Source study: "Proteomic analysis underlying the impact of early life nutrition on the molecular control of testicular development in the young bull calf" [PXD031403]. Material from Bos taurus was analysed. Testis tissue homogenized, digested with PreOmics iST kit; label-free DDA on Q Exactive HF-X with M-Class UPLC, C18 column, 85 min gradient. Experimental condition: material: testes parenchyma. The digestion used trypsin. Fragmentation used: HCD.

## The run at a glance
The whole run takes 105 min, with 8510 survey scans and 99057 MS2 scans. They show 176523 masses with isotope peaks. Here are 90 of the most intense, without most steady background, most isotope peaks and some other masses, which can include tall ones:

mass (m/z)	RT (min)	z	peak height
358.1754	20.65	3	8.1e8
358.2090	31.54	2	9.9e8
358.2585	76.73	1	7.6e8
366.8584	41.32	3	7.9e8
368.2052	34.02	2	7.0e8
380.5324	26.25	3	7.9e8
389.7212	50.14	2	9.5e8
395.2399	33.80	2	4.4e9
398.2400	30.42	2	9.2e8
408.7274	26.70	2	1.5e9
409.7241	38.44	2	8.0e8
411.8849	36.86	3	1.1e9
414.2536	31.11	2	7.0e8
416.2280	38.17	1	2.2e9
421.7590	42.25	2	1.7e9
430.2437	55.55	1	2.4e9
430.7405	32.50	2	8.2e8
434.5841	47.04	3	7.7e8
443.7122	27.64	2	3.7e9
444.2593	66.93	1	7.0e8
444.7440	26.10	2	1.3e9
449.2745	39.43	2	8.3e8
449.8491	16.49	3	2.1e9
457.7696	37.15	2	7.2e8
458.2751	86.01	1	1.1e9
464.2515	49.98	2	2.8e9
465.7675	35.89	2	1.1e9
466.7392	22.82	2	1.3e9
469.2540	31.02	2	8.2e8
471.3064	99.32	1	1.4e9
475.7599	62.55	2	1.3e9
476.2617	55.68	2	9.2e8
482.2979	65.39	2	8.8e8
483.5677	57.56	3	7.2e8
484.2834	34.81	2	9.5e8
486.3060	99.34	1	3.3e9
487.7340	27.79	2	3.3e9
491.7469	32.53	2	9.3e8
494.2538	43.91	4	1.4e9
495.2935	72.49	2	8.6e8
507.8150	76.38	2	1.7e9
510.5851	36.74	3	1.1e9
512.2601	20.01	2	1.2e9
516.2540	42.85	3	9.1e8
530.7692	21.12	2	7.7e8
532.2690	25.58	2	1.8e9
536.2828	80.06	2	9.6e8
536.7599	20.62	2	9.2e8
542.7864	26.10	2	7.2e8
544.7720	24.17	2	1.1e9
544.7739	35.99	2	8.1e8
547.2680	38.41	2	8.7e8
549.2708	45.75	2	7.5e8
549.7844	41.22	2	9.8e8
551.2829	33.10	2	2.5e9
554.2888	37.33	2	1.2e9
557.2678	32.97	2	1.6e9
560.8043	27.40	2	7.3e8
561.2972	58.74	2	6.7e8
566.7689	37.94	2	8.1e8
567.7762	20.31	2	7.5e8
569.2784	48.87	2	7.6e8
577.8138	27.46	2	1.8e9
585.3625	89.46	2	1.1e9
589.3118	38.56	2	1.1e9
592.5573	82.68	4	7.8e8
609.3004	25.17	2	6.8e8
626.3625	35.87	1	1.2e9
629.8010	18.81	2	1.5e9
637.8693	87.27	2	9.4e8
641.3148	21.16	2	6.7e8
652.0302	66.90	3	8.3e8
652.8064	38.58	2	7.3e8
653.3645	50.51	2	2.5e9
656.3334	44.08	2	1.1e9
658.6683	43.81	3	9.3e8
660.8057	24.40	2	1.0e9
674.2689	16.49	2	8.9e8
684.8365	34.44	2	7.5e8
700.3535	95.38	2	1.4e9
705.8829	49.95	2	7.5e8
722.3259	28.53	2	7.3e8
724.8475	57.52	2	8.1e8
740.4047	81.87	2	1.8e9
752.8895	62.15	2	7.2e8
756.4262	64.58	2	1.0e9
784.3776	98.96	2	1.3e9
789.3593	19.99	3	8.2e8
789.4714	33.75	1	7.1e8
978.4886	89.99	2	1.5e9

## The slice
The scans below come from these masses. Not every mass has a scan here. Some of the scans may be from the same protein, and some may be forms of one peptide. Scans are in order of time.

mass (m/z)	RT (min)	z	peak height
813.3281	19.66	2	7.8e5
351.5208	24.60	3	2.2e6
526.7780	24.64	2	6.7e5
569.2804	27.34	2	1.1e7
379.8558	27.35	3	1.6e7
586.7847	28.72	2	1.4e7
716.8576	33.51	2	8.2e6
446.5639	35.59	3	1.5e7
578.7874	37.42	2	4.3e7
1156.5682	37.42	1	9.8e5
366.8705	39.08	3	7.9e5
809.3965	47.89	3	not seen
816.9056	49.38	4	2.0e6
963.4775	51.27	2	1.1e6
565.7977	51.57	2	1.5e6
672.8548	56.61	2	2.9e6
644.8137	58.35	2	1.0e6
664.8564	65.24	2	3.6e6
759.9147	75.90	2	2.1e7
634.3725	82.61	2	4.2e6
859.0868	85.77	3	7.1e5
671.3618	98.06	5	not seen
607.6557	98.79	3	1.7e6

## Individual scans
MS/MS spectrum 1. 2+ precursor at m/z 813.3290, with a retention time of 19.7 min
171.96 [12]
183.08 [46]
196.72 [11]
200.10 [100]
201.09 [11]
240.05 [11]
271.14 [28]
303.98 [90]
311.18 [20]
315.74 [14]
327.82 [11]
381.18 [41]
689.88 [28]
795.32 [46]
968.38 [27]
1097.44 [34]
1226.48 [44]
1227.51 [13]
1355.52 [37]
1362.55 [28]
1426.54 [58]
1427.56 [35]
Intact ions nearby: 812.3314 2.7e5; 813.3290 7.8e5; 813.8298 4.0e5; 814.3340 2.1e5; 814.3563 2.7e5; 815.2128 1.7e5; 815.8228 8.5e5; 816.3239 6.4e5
Ion assignments: 183.08 -> b2-NH3, 200.10 -> b2, 201.09 -> int(AE), 271.14 -> b3, 381.18 -> y3, 968.38 -> y8, 1097.44 -> y9, 1226.48 -> y10, 1355.52 -> y11, 1426.54 -> y12
Suggested sequence: AQAEEEDEDEVSM[Oxidation]K - probable, 90%
Source protein: peptidylprolyl isomerase (FKBP15, A0AAA9TG77)

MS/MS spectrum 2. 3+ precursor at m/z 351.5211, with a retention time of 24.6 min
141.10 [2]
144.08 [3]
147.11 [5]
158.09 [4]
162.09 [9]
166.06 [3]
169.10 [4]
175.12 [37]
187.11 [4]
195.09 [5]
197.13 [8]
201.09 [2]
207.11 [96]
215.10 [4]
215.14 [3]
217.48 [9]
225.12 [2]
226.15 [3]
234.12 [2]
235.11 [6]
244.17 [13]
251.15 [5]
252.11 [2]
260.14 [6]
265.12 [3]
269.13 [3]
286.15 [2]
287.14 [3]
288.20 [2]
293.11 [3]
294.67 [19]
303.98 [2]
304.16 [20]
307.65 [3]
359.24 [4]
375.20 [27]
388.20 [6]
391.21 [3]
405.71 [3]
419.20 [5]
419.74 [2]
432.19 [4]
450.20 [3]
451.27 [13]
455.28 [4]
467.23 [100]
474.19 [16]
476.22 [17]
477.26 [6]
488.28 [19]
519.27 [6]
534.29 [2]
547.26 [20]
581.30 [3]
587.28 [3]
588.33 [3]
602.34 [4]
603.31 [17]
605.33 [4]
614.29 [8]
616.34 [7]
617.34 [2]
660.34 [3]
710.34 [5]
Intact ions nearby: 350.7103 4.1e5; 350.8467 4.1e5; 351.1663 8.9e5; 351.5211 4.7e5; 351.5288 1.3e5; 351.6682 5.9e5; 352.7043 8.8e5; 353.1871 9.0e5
Ion assignments: 158.09 -> y1-NH3, 175.12 -> y1, 215.14 -> a2, 225.12 -> b2-H2O, 252.11 -> int(GHG), 286.15 -> y2-H2O, 287.14 -> y2-NH3, 304.16 -> y2, 375.20 -> y3, 405.71 -> y8^2, 419.20 -> b4-H2O, 476.22 -> b5-H2O, 488.28 -> y4, 547.26 -> b6-H2O, 616.34 -> y6
Suggested sequence: ELGHGALAER - secure, 99%
Source protein: Polyribonucleotide nucleotidyltransferase 1, mitochondrial (PNPT1, A0AAA9T7E7)

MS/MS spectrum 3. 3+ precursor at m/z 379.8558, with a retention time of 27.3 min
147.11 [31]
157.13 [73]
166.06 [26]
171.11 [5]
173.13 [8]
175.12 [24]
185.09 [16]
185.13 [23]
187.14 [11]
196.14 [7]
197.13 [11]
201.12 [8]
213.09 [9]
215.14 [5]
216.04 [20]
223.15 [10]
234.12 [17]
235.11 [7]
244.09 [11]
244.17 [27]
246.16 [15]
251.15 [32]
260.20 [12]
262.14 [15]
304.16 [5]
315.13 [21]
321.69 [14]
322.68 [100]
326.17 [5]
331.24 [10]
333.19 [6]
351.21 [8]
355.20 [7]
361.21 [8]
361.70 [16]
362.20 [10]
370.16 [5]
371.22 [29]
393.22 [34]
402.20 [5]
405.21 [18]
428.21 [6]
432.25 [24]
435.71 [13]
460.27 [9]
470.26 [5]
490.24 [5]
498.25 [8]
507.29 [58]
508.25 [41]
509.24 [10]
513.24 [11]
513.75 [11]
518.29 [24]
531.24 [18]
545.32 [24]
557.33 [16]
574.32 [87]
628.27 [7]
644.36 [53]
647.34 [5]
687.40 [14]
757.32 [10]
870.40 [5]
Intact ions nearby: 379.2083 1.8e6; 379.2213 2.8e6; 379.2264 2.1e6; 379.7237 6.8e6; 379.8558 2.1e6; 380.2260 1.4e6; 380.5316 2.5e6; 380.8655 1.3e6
Ion assignments: 175.12 -> y1, 246.16 -> y2, 304.16 -> y5^2, 393.22 -> y3, 402.20 -> b4, 490.24 -> y4-H2O, 508.25 -> y4, 513.24 -> b5-H2O, 531.24 -> b5
Suggested sequence: TKGDEVDFAR - probable, 90%
Source protein: N(G),N(G)-dimethylarginine dimethylaminohydrolase 1 (DDAH1, P56965)

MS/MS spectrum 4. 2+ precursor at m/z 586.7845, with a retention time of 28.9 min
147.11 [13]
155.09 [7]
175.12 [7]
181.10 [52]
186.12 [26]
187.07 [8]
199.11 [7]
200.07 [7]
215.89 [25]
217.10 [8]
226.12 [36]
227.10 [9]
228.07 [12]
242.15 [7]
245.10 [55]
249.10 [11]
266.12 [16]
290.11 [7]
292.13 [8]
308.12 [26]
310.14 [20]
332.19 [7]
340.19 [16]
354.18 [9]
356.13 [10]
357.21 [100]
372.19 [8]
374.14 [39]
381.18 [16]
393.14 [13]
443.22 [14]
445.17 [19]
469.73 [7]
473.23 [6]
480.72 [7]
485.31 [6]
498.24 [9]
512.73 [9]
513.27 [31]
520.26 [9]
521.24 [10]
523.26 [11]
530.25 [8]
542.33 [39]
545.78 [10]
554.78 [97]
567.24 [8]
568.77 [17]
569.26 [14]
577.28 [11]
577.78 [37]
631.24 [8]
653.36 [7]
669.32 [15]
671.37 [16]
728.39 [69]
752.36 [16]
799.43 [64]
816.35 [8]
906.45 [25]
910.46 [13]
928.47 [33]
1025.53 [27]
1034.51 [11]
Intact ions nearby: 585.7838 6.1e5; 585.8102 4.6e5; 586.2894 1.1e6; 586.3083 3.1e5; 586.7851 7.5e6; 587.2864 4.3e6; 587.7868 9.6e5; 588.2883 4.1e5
Ion assignments: 181.10 -> b2-CH4SO, 186.12 -> int(GK), 187.07 -> int(GE), 199.11 -> int(PE-CO), 217.10 -> a2, 226.12 -> int(PQ), 227.10 -> int(PE), 242.15 -> y2-H2O, 245.10 -> b2, 310.14 -> b3-CH4SO, 340.19 -> y3-NH3, 356.13 -> b3-H2O, 357.21 -> y3, 372.19 -> int(GEGK), 374.14 -> b3, 381.18 -> b4-CH4SO, 445.17 -> b4, 485.31 -> y4, 512.73 -> b10-NH3^2, 513.27 -> y10^2, 542.33 -> y5, 554.78 -> precursor-CH4SO^2, 567.24 -> b6-CH4SO, 577.78 -> precursor-H2O^2, 631.24 -> b6, 653.36 -> y6-H2O, 671.37 -> y6, 728.39 -> y7, 752.36 -> b8-CH4SO, 799.43 -> y8, 816.35 -> b8, 910.46 -> y9-H2O, 928.47 -> y9, 1025.53 -> y10
Suggested sequence: M[Oxidation]PEAGEGKPQI - secure, 99%
Source protein: GAGE domain-containing protein (LOC100848555, A0A3Q1MN52)

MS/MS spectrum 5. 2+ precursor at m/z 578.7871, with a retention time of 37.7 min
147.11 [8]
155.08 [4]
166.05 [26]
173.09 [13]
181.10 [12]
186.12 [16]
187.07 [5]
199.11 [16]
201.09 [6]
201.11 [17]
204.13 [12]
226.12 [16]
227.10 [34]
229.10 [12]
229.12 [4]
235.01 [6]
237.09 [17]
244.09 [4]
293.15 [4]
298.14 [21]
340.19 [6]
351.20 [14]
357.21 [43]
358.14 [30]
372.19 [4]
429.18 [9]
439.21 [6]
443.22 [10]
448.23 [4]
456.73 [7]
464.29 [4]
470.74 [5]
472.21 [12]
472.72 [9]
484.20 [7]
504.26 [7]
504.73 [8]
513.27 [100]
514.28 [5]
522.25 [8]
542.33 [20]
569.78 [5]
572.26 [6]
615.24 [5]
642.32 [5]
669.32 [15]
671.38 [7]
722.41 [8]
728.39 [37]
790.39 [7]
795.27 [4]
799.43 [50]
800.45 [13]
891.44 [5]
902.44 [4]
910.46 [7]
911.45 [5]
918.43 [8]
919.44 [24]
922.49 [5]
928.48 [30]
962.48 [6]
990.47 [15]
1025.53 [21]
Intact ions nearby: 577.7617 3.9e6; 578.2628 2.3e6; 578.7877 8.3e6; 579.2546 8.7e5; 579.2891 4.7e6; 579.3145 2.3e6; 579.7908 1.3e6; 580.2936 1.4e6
Compared with scan 4, the neutral mass is about 15.99 Da lighter. Shared peaks include scan 4's y3, y5, y6, y7, y8, y9, y10 and y10^2. Moved by the same mass: that scan's b2 to 229.10, b3 to 358.14, b4 to 429.18, b6 to 615.24.
Ion assignments: 173.09 -> int(EA-CO), 186.12 -> int(GK), 187.07 -> int(GE), 199.11 -> int(PE-CO), 201.09 -> int(EA), 201.11 -> a2, 226.12 -> int(PQ), 227.10 -> int(PE), 229.10 -> b2, 244.09 -> int(GEG), 298.14 -> int(PEA), 340.19 -> y3-NH3, 357.21 -> y3, 358.14 -> b3, 372.19 -> int(GEGK), 429.18 -> b4, 484.20 -> int(PEAGE), 504.26 -> y10-H2O^2, 504.73 -> b10-NH3^2, 513.27 -> y10^2, 542.33 -> y5, 569.78 -> precursor-H2O^2, 615.24 -> b6, 671.38 -> y6, 728.39 -> y7, 799.43 -> y8, 910.46 -> y9-H2O, 911.45 -> y9-NH3, 928.48 -> y9, 1025.53 -> y10
Suggested sequence: MPEAGEGKPQI - secure, 99%
Source protein: GAGE domain-containing protein (LOC100848555, A0A3Q1MN52)

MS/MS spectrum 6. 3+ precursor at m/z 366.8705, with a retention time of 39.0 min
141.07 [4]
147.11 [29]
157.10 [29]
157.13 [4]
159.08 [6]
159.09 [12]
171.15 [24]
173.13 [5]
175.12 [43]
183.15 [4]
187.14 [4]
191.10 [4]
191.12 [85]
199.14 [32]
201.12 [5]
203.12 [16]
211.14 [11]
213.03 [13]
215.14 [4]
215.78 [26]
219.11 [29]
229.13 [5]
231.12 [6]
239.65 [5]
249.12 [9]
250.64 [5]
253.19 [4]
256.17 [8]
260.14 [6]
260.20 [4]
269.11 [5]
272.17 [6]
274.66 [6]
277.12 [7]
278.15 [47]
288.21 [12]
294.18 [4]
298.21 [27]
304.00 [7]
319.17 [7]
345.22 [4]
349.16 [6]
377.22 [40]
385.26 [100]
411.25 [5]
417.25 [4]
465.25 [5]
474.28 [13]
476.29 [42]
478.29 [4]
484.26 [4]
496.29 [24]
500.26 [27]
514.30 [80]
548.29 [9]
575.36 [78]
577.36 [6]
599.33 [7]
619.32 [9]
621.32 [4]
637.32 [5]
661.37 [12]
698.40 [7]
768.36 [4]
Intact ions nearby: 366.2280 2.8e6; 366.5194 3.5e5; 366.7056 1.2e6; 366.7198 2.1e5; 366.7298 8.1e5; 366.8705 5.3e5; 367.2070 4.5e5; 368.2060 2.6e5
Ion assignments: 147.11 -> y1, 187.14 -> a2, 215.14 -> b2, 260.20 -> y2, 500.26 -> b5, 599.33 -> y5, 698.40 -> y6, 768.36 -> b7
Suggested sequence: ITGEVMHALK - probable, 90%
Source protein: PDZ and LIM domain protein 7 (PDLIM7, Q3SX40)

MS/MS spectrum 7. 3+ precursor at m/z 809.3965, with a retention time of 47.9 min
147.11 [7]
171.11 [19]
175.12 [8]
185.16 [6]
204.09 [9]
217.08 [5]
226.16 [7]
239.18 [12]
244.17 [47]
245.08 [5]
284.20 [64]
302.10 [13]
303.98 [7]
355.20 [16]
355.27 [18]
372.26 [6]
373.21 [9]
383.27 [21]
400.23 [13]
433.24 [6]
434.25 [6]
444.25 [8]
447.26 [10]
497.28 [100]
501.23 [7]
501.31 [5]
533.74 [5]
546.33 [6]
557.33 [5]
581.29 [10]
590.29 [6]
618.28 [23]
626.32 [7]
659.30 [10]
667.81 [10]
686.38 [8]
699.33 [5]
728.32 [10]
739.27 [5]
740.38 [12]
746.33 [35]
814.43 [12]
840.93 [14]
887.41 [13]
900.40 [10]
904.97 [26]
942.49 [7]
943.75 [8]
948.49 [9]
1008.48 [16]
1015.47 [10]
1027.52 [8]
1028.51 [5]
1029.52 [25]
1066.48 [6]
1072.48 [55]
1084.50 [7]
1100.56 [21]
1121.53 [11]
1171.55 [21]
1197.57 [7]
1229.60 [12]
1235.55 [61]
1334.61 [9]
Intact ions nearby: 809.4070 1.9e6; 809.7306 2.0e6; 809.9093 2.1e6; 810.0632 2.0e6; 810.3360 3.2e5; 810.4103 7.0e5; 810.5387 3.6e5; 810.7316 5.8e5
Ion assignments: 147.11 -> y1, 226.16 -> y2-H2O, 244.17 -> y2, 302.10 -> int(DEG), 355.20 -> y3-H2O, 373.21 -> y3, 444.25 -> y4, 501.23 -> b5, 533.74 -> b12-H2O^2, 557.33 -> y5, 581.29 -> int(PGPSLE), 590.29 -> b13-H2O^2, 659.30 -> b7, 686.38 -> y6, 699.33 -> b15^2, 728.32 -> b8-H2O, 746.33 -> b8, 814.43 -> y7, 840.93 -> y16^2, 900.40 -> b10, 942.49 -> y8, 1027.52 -> y21^2, 1029.52 -> y9, 1066.48 -> b12-H2O, 1084.50 -> b12, 1100.56 -> y10, 1197.57 -> b13, 1229.60 -> y11
Suggested sequence: KDEGASASPGPSLEASQQELAEPK - secure, 99%
Source protein: GAGE domain-containing protein (LOC100848555, A0A3Q1MN52)
Probably mixed in: VALVYGQM[Oxidation]NEPPGAR, 2+, precursor 809.41. Ions: 171.11 -> b2, 175.12 -> y1, 284.20 -> b3, 383.27 -> b4, 400.23 -> y4, 497.28 -> y5, 546.33 -> b5, 626.32 -> y6, 887.41 -> y8, 1015.47 -> y9, 1072.48 -> y10, 1121.53 -> b10, 1235.55 -> y11, 1334.61 -> y12

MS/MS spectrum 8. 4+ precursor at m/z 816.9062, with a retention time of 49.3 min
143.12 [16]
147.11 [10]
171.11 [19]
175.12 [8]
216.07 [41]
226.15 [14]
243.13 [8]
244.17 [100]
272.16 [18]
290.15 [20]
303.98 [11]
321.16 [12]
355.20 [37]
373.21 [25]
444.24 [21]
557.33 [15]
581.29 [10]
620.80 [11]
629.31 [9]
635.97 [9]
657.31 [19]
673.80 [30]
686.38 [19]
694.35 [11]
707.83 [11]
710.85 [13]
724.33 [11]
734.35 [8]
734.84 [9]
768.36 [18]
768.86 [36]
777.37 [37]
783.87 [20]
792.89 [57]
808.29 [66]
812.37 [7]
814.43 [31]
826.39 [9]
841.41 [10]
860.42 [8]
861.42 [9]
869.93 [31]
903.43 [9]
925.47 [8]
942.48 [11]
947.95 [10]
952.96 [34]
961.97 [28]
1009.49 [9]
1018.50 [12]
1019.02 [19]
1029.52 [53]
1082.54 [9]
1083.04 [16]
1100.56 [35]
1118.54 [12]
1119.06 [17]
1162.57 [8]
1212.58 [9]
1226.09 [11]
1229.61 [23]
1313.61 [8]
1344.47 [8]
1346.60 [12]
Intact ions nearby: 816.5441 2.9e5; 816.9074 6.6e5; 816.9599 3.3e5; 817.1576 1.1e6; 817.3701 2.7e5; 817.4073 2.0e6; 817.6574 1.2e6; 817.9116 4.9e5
Relative to scan 7, the neutral mass is about 838.43 Da heavier. The peaks in common include that scan's y4, y5, y6, y7, y8, y9, y10 and y11. Shifted by that mass, divided by the ion's charge: that scan's b15^2 to 1118.54 (b23^2 here).
Ion assignments: 143.12 -> a2, 147.11 -> y1, 171.11 -> b2, 226.15 -> y2-H2O, 243.13 -> int(LE), 244.17 -> y2, 272.16 -> b3, 355.20 -> y3-H2O, 373.21 -> y3, 444.24 -> y4, 557.33 -> y5, 581.29 -> int(PGPSLE), 686.38 -> y6, 783.87 -> b16-H2O^2, 792.89 -> b16^2, 814.43 -> y7, 841.41 -> b17^2, 860.42 -> b26^3, 861.42 -> y25^3, 869.93 -> b18^2, 903.43 -> b27^3, 925.47 -> y8-NH3, 942.48 -> y8, 952.96 -> b20-H2O^2, 961.97 -> b20^2, 1009.49 -> b21-H2O^2, 1018.50 -> b21^2, 1029.52 -> y9, 1082.54 -> b10, 1083.04 -> b22^2, 1100.56 -> y10, 1118.54 -> b23^2, 1212.58 -> y11-NH3, 1226.09 -> b25^2, 1229.61 -> y11
Suggested sequence: GITPGQERKDEGASASPGPSLEASQQELAEPK - secure, 99%
Source protein: GAGE domain-containing protein (LOC100848555, A0A3Q1MN52)

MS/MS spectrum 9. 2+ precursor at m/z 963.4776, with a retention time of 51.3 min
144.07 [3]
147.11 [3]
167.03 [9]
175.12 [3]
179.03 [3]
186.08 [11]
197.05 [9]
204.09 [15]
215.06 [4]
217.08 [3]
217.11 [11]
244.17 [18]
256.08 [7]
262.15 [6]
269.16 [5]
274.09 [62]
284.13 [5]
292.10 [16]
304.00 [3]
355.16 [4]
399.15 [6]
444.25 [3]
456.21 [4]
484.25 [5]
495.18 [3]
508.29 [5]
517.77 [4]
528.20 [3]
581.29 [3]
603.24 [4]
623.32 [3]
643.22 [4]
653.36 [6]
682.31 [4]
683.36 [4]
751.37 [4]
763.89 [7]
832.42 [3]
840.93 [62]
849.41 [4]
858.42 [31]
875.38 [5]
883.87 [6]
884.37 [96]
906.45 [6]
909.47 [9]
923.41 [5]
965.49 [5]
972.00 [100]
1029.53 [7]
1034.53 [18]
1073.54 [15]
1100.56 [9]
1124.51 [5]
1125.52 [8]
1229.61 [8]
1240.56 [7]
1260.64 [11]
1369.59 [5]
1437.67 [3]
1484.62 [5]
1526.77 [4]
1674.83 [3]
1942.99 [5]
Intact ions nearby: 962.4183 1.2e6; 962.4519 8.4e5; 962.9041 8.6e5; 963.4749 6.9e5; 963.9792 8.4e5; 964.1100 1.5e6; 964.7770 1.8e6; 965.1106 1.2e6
Relative to scan 7, this peptide measures about 500.23 Da lighter. Recurring here: scan 7's y1, y2, y4, y9, y10, y11 and y16^2.
Ion assignments: 147.11 -> y1, 244.17 -> y2, 444.25 -> y4, 763.89 -> y14^2, 832.42 -> y16-NH3^2, 840.93 -> y16^2, 1029.53 -> y9, 1100.56 -> y10, 1229.61 -> y11, 1526.77 -> y14
Suggested sequence: SASPGPSLEASQQELAEPK - probable, 90%
Source protein: GAGE domain-containing protein (LOC100848555, A0A3Q1MN52)

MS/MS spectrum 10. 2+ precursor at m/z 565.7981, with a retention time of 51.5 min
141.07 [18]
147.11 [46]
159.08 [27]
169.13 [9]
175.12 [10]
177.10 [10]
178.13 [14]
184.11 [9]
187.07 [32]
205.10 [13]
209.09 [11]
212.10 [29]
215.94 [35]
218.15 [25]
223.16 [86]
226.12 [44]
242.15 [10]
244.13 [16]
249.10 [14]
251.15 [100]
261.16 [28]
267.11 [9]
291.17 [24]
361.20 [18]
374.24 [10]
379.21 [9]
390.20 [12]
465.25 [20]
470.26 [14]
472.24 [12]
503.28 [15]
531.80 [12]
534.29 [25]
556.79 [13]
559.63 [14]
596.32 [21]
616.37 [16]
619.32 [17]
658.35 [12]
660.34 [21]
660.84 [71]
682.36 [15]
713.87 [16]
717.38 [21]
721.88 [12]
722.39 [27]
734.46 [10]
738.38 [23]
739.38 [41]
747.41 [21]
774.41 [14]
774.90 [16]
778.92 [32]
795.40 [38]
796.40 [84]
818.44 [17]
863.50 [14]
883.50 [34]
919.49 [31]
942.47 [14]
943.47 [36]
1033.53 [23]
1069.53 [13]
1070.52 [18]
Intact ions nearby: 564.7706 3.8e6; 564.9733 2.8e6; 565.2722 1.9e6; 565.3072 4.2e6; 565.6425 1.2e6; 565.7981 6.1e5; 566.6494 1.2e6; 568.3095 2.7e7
Ion assignments: 147.11 -> y1, 184.11 -> a2, 212.10 -> b2, 218.15 -> y2, 390.20 -> y4, 503.28 -> y5, 556.79 -> precursor-H2O^2, 747.41 -> y7, 818.44 -> y8, 919.49 -> y9, 1033.53 -> y10
Suggested sequence: PNTAMLLGDAK - secure, 99%
Source protein: NAD(P) transhydrogenase, mitochondrial (NNT, P11024)

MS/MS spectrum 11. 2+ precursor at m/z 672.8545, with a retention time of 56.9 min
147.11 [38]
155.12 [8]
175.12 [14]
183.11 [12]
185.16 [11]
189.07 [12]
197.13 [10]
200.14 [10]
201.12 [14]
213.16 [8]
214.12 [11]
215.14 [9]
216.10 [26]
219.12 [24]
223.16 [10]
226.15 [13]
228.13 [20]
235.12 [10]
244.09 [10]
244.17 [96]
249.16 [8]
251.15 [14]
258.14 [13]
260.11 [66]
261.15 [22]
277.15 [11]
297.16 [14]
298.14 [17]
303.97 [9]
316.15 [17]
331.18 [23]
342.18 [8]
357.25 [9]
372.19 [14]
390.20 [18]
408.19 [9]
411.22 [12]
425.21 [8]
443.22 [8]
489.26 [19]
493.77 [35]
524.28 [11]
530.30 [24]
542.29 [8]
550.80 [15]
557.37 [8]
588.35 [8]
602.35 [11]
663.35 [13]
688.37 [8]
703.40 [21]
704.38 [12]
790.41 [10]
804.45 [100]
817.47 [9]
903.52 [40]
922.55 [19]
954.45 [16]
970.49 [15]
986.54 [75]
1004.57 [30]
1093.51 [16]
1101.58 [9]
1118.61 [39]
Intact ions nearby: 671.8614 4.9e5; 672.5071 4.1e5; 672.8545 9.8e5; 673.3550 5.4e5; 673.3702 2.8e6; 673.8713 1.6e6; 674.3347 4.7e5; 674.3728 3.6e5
Ion assignments: 147.11 -> y1, 189.07 -> b2, 260.11 -> b3, 297.16 -> int(PAQ), 493.77 -> y9^2, 530.30 -> y5, 790.41 -> y7, 986.54 -> y9
Suggested sequence: MGAVPVM[Oxidation]IPAQSK - secure, 99%
Source protein: Coxsackievirus and adenovirus receptor homolog (CXADR, Q8WMV3)
Probably mixed in: AGVNTVTTLVENK, 2+, precursor 673.37. Ions: 228.13 -> b3, 261.15 -> y2, 342.18 -> b4, 390.20 -> y3, 443.22 -> b5, 489.26 -> y4, 542.29 -> b6, 602.35 -> y5, 703.40 -> y6, 804.45 -> y7, 903.52 -> y8, 1004.57 -> y9, 1118.61 -> y10

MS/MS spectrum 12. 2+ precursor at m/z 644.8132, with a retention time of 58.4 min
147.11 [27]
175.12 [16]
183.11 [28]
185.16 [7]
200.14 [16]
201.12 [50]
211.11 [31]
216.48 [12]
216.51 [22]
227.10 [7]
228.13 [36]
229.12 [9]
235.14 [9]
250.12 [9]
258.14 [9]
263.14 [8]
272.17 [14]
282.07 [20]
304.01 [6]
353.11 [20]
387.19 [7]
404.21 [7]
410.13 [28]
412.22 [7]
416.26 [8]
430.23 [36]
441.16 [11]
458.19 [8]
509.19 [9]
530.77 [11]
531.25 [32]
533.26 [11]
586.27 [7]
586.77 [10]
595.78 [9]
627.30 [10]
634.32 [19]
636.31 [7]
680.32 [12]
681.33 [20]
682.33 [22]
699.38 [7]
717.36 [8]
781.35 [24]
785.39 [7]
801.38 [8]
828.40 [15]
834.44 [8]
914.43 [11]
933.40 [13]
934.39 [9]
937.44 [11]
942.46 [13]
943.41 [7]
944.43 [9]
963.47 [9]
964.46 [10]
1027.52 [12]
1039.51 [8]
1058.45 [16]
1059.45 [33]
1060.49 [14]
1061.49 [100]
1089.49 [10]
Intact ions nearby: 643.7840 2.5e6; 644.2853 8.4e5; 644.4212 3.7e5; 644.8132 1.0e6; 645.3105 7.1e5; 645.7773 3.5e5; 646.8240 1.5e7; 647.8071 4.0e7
Ion assignments: 147.11 -> y1, 258.14 -> y2-H2O, 387.19 -> y3-NH3, 404.21 -> y3, 533.26 -> y4, 636.31 -> precursor-NH3^2, 963.47 -> y8
Suggested sequence: DPLSEITEQEK - favoured, 80%; else DLPSEITEQEK - outside chance, 10%
Source protein: Phosphatidylinositol 4,5-bisphosphate 3-kinase catalytic subunit alpha isoform (PIK3CA, P32871), if the peptide is right

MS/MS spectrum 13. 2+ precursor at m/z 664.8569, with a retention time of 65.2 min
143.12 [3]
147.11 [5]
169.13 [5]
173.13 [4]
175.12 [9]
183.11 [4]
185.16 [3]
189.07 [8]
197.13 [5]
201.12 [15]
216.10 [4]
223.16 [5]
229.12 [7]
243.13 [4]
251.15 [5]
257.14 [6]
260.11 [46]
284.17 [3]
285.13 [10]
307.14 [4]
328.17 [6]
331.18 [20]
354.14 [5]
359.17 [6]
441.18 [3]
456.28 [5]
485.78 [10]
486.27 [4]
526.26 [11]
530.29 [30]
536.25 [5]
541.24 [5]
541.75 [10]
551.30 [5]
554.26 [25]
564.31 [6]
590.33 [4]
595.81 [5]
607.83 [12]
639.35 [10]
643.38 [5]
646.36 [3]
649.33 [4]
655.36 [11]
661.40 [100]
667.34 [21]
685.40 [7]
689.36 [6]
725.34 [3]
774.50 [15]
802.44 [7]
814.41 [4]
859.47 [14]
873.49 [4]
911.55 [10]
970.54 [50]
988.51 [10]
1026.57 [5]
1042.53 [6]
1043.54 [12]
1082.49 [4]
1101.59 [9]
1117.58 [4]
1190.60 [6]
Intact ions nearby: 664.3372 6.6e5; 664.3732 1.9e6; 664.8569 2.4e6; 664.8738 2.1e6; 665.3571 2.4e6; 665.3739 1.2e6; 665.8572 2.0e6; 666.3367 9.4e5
Compared with scan 11, this peptide measures about 16.00 Da lighter. The peaks in common include that scan's b2, b3, y1 and y5. Moved by the same mass, divided by the ion's charge: scan 11's y9 to 970.54, y9^2 to 485.78.
Ion assignments: 147.11 -> y1, 189.07 -> b2, 260.11 -> b3, 328.17 -> int(PVM), 331.18 -> a4, 359.17 -> b4, 485.78 -> y9^2, 530.29 -> y5, 590.33 -> y12-H2O^2, 643.38 -> y6, 873.49 -> y8, 970.54 -> y9
Suggested sequence: MGAVPVMIPAQSK - secure, 99%
Source protein: Coxsackievirus and adenovirus receptor homolog (CXADR, Q8WMV3)

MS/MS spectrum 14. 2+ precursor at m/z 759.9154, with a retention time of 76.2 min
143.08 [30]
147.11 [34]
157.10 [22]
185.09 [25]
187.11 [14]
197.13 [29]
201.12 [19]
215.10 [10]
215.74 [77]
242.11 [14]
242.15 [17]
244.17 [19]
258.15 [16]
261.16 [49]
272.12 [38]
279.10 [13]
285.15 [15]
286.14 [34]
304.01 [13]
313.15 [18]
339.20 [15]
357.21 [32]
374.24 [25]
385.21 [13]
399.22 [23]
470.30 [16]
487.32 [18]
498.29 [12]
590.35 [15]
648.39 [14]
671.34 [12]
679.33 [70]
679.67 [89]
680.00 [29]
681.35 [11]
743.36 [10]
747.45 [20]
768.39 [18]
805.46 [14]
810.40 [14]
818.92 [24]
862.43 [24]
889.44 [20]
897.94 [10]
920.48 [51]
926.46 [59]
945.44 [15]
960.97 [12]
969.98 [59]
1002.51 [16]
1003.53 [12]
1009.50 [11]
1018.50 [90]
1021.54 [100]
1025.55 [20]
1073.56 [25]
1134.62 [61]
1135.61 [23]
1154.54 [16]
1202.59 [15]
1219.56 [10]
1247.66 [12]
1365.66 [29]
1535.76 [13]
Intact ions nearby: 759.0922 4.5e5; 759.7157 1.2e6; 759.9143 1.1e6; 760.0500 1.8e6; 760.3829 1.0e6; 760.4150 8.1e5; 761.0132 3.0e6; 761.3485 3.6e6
Ion assignments: 147.11 -> y1, 187.11 -> a2, 215.10 -> b2, 261.16 -> y2, 272.12 -> b3, 286.14 -> int(DGL), 357.21 -> y3-NH3, 374.24 -> y3, 385.21 -> b4, 399.22 -> int(DGLL), 470.30 -> y4-NH3, 487.32 -> y4, 498.29 -> b5, 920.48 -> y8, 1003.53 -> y9-H2O, 1021.54 -> y9, 1134.62 -> y10
Suggested sequence: VDGLLTC[Carbamidomethyl]SSVLINK - secure, 99%
Source protein: N(G),N(G)-dimethylarginine dimethylaminohydrolase 1 (DDAH1, P56965)
Probably mixed in: AAVPSGASTGIYEALELRDNDK, 3+, precursor 759.72. Ions: 143.08 -> b2, 242.15 -> b3, 339.20 -> b4, 1002.51 -> y8, 1073.56 -> y9, 1202.59 -> y10, 1365.66 -> y11

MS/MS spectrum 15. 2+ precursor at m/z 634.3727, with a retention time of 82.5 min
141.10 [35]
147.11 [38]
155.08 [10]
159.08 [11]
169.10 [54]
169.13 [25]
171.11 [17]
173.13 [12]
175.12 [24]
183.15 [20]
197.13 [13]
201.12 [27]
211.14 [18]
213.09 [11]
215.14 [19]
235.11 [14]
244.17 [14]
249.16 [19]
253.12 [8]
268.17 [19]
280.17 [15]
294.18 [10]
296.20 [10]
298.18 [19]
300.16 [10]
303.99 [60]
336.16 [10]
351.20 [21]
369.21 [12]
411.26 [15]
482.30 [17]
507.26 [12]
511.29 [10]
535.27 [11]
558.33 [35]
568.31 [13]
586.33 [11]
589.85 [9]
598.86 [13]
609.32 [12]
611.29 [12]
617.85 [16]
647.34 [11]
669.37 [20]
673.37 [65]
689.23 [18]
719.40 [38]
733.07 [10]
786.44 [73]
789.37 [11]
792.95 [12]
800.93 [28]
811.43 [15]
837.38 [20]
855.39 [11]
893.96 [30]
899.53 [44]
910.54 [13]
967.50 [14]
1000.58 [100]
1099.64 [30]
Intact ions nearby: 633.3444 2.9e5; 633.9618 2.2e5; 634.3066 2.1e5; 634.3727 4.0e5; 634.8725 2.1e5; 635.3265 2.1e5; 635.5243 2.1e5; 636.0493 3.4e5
Ion assignments: 141.10 -> a2, 169.10 -> b2, 169.13 -> int(PV-CO), 171.11 -> int(GL), 173.13 -> int(VT-CO), 175.12 -> y1, 197.13 -> int(PV), 201.12 -> int(VT), 215.14 -> int(TL), 268.17 -> b3, 280.17 -> int(PVT-H2O), 298.18 -> int(PVT), 351.20 -> b4-H2O, 369.21 -> b4, 411.26 -> int(PVTL), 482.30 -> b5, 558.33 -> y6, 589.85 -> y12-H2O^2, 673.37 -> y7, 786.44 -> y8, 899.53 -> y9, 1000.58 -> y10, 1099.64 -> y11
Suggested sequence: APVTLLDAAGLAR - secure, 99%
Source protein: Protein phosphatase 1F (PPM1F, E1BF95)

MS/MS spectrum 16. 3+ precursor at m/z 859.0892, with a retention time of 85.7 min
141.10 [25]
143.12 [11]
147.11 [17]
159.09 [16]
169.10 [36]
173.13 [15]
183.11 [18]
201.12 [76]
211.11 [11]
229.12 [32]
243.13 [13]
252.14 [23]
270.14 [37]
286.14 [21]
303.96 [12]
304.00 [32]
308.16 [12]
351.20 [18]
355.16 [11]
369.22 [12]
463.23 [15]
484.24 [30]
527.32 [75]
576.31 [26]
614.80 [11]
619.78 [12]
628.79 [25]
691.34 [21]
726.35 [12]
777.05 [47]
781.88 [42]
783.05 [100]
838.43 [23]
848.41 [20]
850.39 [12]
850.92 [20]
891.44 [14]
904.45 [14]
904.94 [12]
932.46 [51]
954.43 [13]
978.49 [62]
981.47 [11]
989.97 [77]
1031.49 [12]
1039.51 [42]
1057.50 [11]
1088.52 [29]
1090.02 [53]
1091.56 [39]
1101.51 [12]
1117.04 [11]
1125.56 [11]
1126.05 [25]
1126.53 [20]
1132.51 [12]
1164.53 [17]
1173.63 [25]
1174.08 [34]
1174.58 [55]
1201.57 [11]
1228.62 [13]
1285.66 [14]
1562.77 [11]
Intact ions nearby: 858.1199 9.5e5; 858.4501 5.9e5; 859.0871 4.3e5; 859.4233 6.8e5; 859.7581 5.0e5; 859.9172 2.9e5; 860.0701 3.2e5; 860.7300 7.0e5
Ion assignments: 141.10 -> int(PA-CO), 169.10 -> int(PA), 201.12 -> a2, 211.11 -> b2-H2O, 229.12 -> b2, 252.14 -> int(PAT-H2O), 270.14 -> int(PAT), 308.16 -> b3-H2O, 369.22 -> int(VPAT), 463.23 -> y4, 484.24 -> int(PATVD), 576.31 -> y5, 691.34 -> y6, 781.88 -> y15^2, 783.05 -> y23^3, 838.43 -> y16^2, 891.44 -> y8, 932.46 -> y18^2, 978.49 -> y9, 981.47 -> y19-NH3^2, 989.97 -> y19^2, 1039.51 -> y20^2, 1090.02 -> y21^2, 1091.56 -> y10, 1117.04 -> y22-NH3^2, 1125.56 -> y22^2, 1174.08 -> y23^2, 1174.58 -> y23^2 iso1, 1228.62 -> y11, 1285.66 -> y12, 1562.77 -> y15
Suggested sequence: EVPATVDGMLGGYGHISSIDINSSR - secure, 99%
Source protein: N-terminal Xaa-Pro-Lys N-methyltransferase 1 (NTMT1, Q2T9N3)

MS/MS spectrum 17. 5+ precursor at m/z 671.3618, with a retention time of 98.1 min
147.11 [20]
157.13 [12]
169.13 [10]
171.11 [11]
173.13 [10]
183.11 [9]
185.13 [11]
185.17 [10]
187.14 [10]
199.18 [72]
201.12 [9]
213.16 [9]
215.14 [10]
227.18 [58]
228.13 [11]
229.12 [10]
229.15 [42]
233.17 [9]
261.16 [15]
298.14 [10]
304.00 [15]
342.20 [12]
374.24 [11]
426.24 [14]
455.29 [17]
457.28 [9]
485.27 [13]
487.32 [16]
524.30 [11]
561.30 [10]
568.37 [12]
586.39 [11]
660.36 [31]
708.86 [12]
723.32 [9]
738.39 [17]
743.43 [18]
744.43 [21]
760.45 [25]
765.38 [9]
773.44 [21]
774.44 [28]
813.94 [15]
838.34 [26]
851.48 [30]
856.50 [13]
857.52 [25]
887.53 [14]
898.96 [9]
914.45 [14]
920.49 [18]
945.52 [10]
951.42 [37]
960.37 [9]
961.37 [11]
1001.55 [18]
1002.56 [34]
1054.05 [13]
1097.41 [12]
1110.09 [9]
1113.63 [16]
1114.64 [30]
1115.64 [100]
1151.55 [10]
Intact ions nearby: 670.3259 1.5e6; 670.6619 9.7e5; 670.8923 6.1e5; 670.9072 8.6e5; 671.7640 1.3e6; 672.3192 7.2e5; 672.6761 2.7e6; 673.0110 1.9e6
Compared with scan 14, this peptide measures about 1833.96 Da heavier. The peaks in common include scan 14's y1, y2, y3, y4 and y8.
Ion assignments: 147.11 -> y1, 261.16 -> y2, 374.24 -> y3, 426.24 -> b7^2, 487.32 -> y4, 524.30 -> b9^2, 586.39 -> y5, 738.39 -> b6, 743.43 -> y7-NH3, 760.45 -> y7, 851.48 -> b7, 920.49 -> y8, 1110.09 -> b20^2
Suggested sequence: LKDHMLIPVSNSELEKVDGLLTC[Carbamidomethyl]SSVLINK - probable, 90%
Source protein: N(G),N(G)-dimethylarginine dimethylaminohydrolase 1 (DDAH1, P56965)
Probably mixed in: IILDLISESPIK, 2+, precursor 670.91. Ions: 227.18 -> b2, 455.29 -> b4, 568.37 -> b5, 773.44 -> y7, 1001.55 -> y9

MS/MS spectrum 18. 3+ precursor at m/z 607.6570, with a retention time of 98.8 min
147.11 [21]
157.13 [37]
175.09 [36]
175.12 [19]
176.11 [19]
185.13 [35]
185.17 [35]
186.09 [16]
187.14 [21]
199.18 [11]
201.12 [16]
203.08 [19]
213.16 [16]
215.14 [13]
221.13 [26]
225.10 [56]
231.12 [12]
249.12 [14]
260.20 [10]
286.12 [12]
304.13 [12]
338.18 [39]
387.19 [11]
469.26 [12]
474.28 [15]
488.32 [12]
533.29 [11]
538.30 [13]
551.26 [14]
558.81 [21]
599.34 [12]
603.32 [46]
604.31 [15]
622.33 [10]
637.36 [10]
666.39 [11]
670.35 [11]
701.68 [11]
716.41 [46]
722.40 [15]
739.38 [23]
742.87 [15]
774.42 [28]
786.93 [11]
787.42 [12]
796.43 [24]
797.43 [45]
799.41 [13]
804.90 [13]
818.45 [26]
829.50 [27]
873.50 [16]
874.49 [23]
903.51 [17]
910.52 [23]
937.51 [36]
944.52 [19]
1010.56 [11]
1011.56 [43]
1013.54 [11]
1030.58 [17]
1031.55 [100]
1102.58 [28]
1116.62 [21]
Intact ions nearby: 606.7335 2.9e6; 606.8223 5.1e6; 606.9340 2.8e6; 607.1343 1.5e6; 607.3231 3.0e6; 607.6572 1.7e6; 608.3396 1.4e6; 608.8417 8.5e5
Ion assignments: 175.12 -> y1, 221.13 -> a2, 231.12 -> b2-H2O, 249.12 -> b2, 338.18 -> y2, 538.30 -> y4, 558.81 -> y10^2, 599.34 -> y11-H2O^2, 637.36 -> y5, 722.40 -> y13^2, 774.42 -> y6, 786.93 -> y14^2, 787.42 -> y14^2 iso1, 873.50 -> y7, 1116.62 -> y10
Suggested sequence: FTEDLVGSVVHVLSYR - secure, 99%
Source protein: MTOR associated protein, eak-7 homolog (MEAK7, F1MTK2)
Probably mixed in: LASDLLEWIR, 2+, precursor 608.34. Ions: 185.13 -> b2, 387.19 -> b4, 474.28 -> y3, 603.32 -> y4, 716.41 -> y5, 829.50 -> y6, 944.52 -> y7, 1031.55 -> y8, 1102.58 -> y9

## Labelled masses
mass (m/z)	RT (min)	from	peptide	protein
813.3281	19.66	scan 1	AQAEEEDEDEVSM[Oxidation]K	FKBP15
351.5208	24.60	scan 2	ELGHGALAER	PNPT1
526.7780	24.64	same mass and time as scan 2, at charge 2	ELGHGALAER	PNPT1
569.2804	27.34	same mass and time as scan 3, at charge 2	TKGDEVDFAR	DDAH1
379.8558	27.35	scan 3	TKGDEVDFAR	DDAH1
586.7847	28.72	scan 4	M[Oxidation]PEAGEGKPQI	GAGE domain-containing protein (A0A3Q1MN52)
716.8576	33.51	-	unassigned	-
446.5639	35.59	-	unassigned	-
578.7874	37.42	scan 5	MPEAGEGKPQI	GAGE domain-containing protein (A0A3Q1MN52)
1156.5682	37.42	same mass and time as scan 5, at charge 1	MPEAGEGKPQI	GAGE domain-containing protein (A0A3Q1MN52)
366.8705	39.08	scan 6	ITGEVMHALK	PDLIM7
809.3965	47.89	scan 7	KDEGASASPGPSLEASQQELAEPK	GAGE domain-containing protein (A0A3Q1MN52)
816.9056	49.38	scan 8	GITPGQERKDEGASASPGPSLEASQQELAEPK	GAGE domain-containing protein (A0A3Q1MN52)
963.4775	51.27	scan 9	SASPGPSLEASQQELAEPK	GAGE domain-containing protein (A0A3Q1MN52)
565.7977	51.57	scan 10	PNTAMLLGDAK	NNT
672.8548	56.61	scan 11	MGAVPVM[Oxidation]IPAQSK	CXADR
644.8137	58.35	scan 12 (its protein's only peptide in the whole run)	DPLSEITEQEK (uncertain)	PIK3CA, if the peptide is right (rests on one peptide)
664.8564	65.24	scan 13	MGAVPVMIPAQSK	CXADR
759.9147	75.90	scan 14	VDGLLTC[Carbamidomethyl]SSVLINK	DDAH1
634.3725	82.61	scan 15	APVTLLDAAGLAR	PPM1F
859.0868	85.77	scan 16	EVPATVDGMLGGYGHISSIDINSSR	NTMT1
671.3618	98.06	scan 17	LKDHMLIPVSNSELEKVDGLLTC[Carbamidomethyl]SSVLINK	DDAH1
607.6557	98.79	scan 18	FTEDLVGSVVHVLSYR	MEAK7

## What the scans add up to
- Scans 3, 14 and 17: 3 peptides of N(G),N(G)-dimethylarginine dimethylaminohydrolase 1 (DDAH1, P56965). These scans cover residues 33-42 and 252-281 of its 285 residues.
- Scans 4, 5, 7, 8 and 9: 4 peptides of GAGE domain-containing protein (LOC100848555, A0A3Q1MN52). These scans cover residues 45-76 and 100-110 of its 110 residues.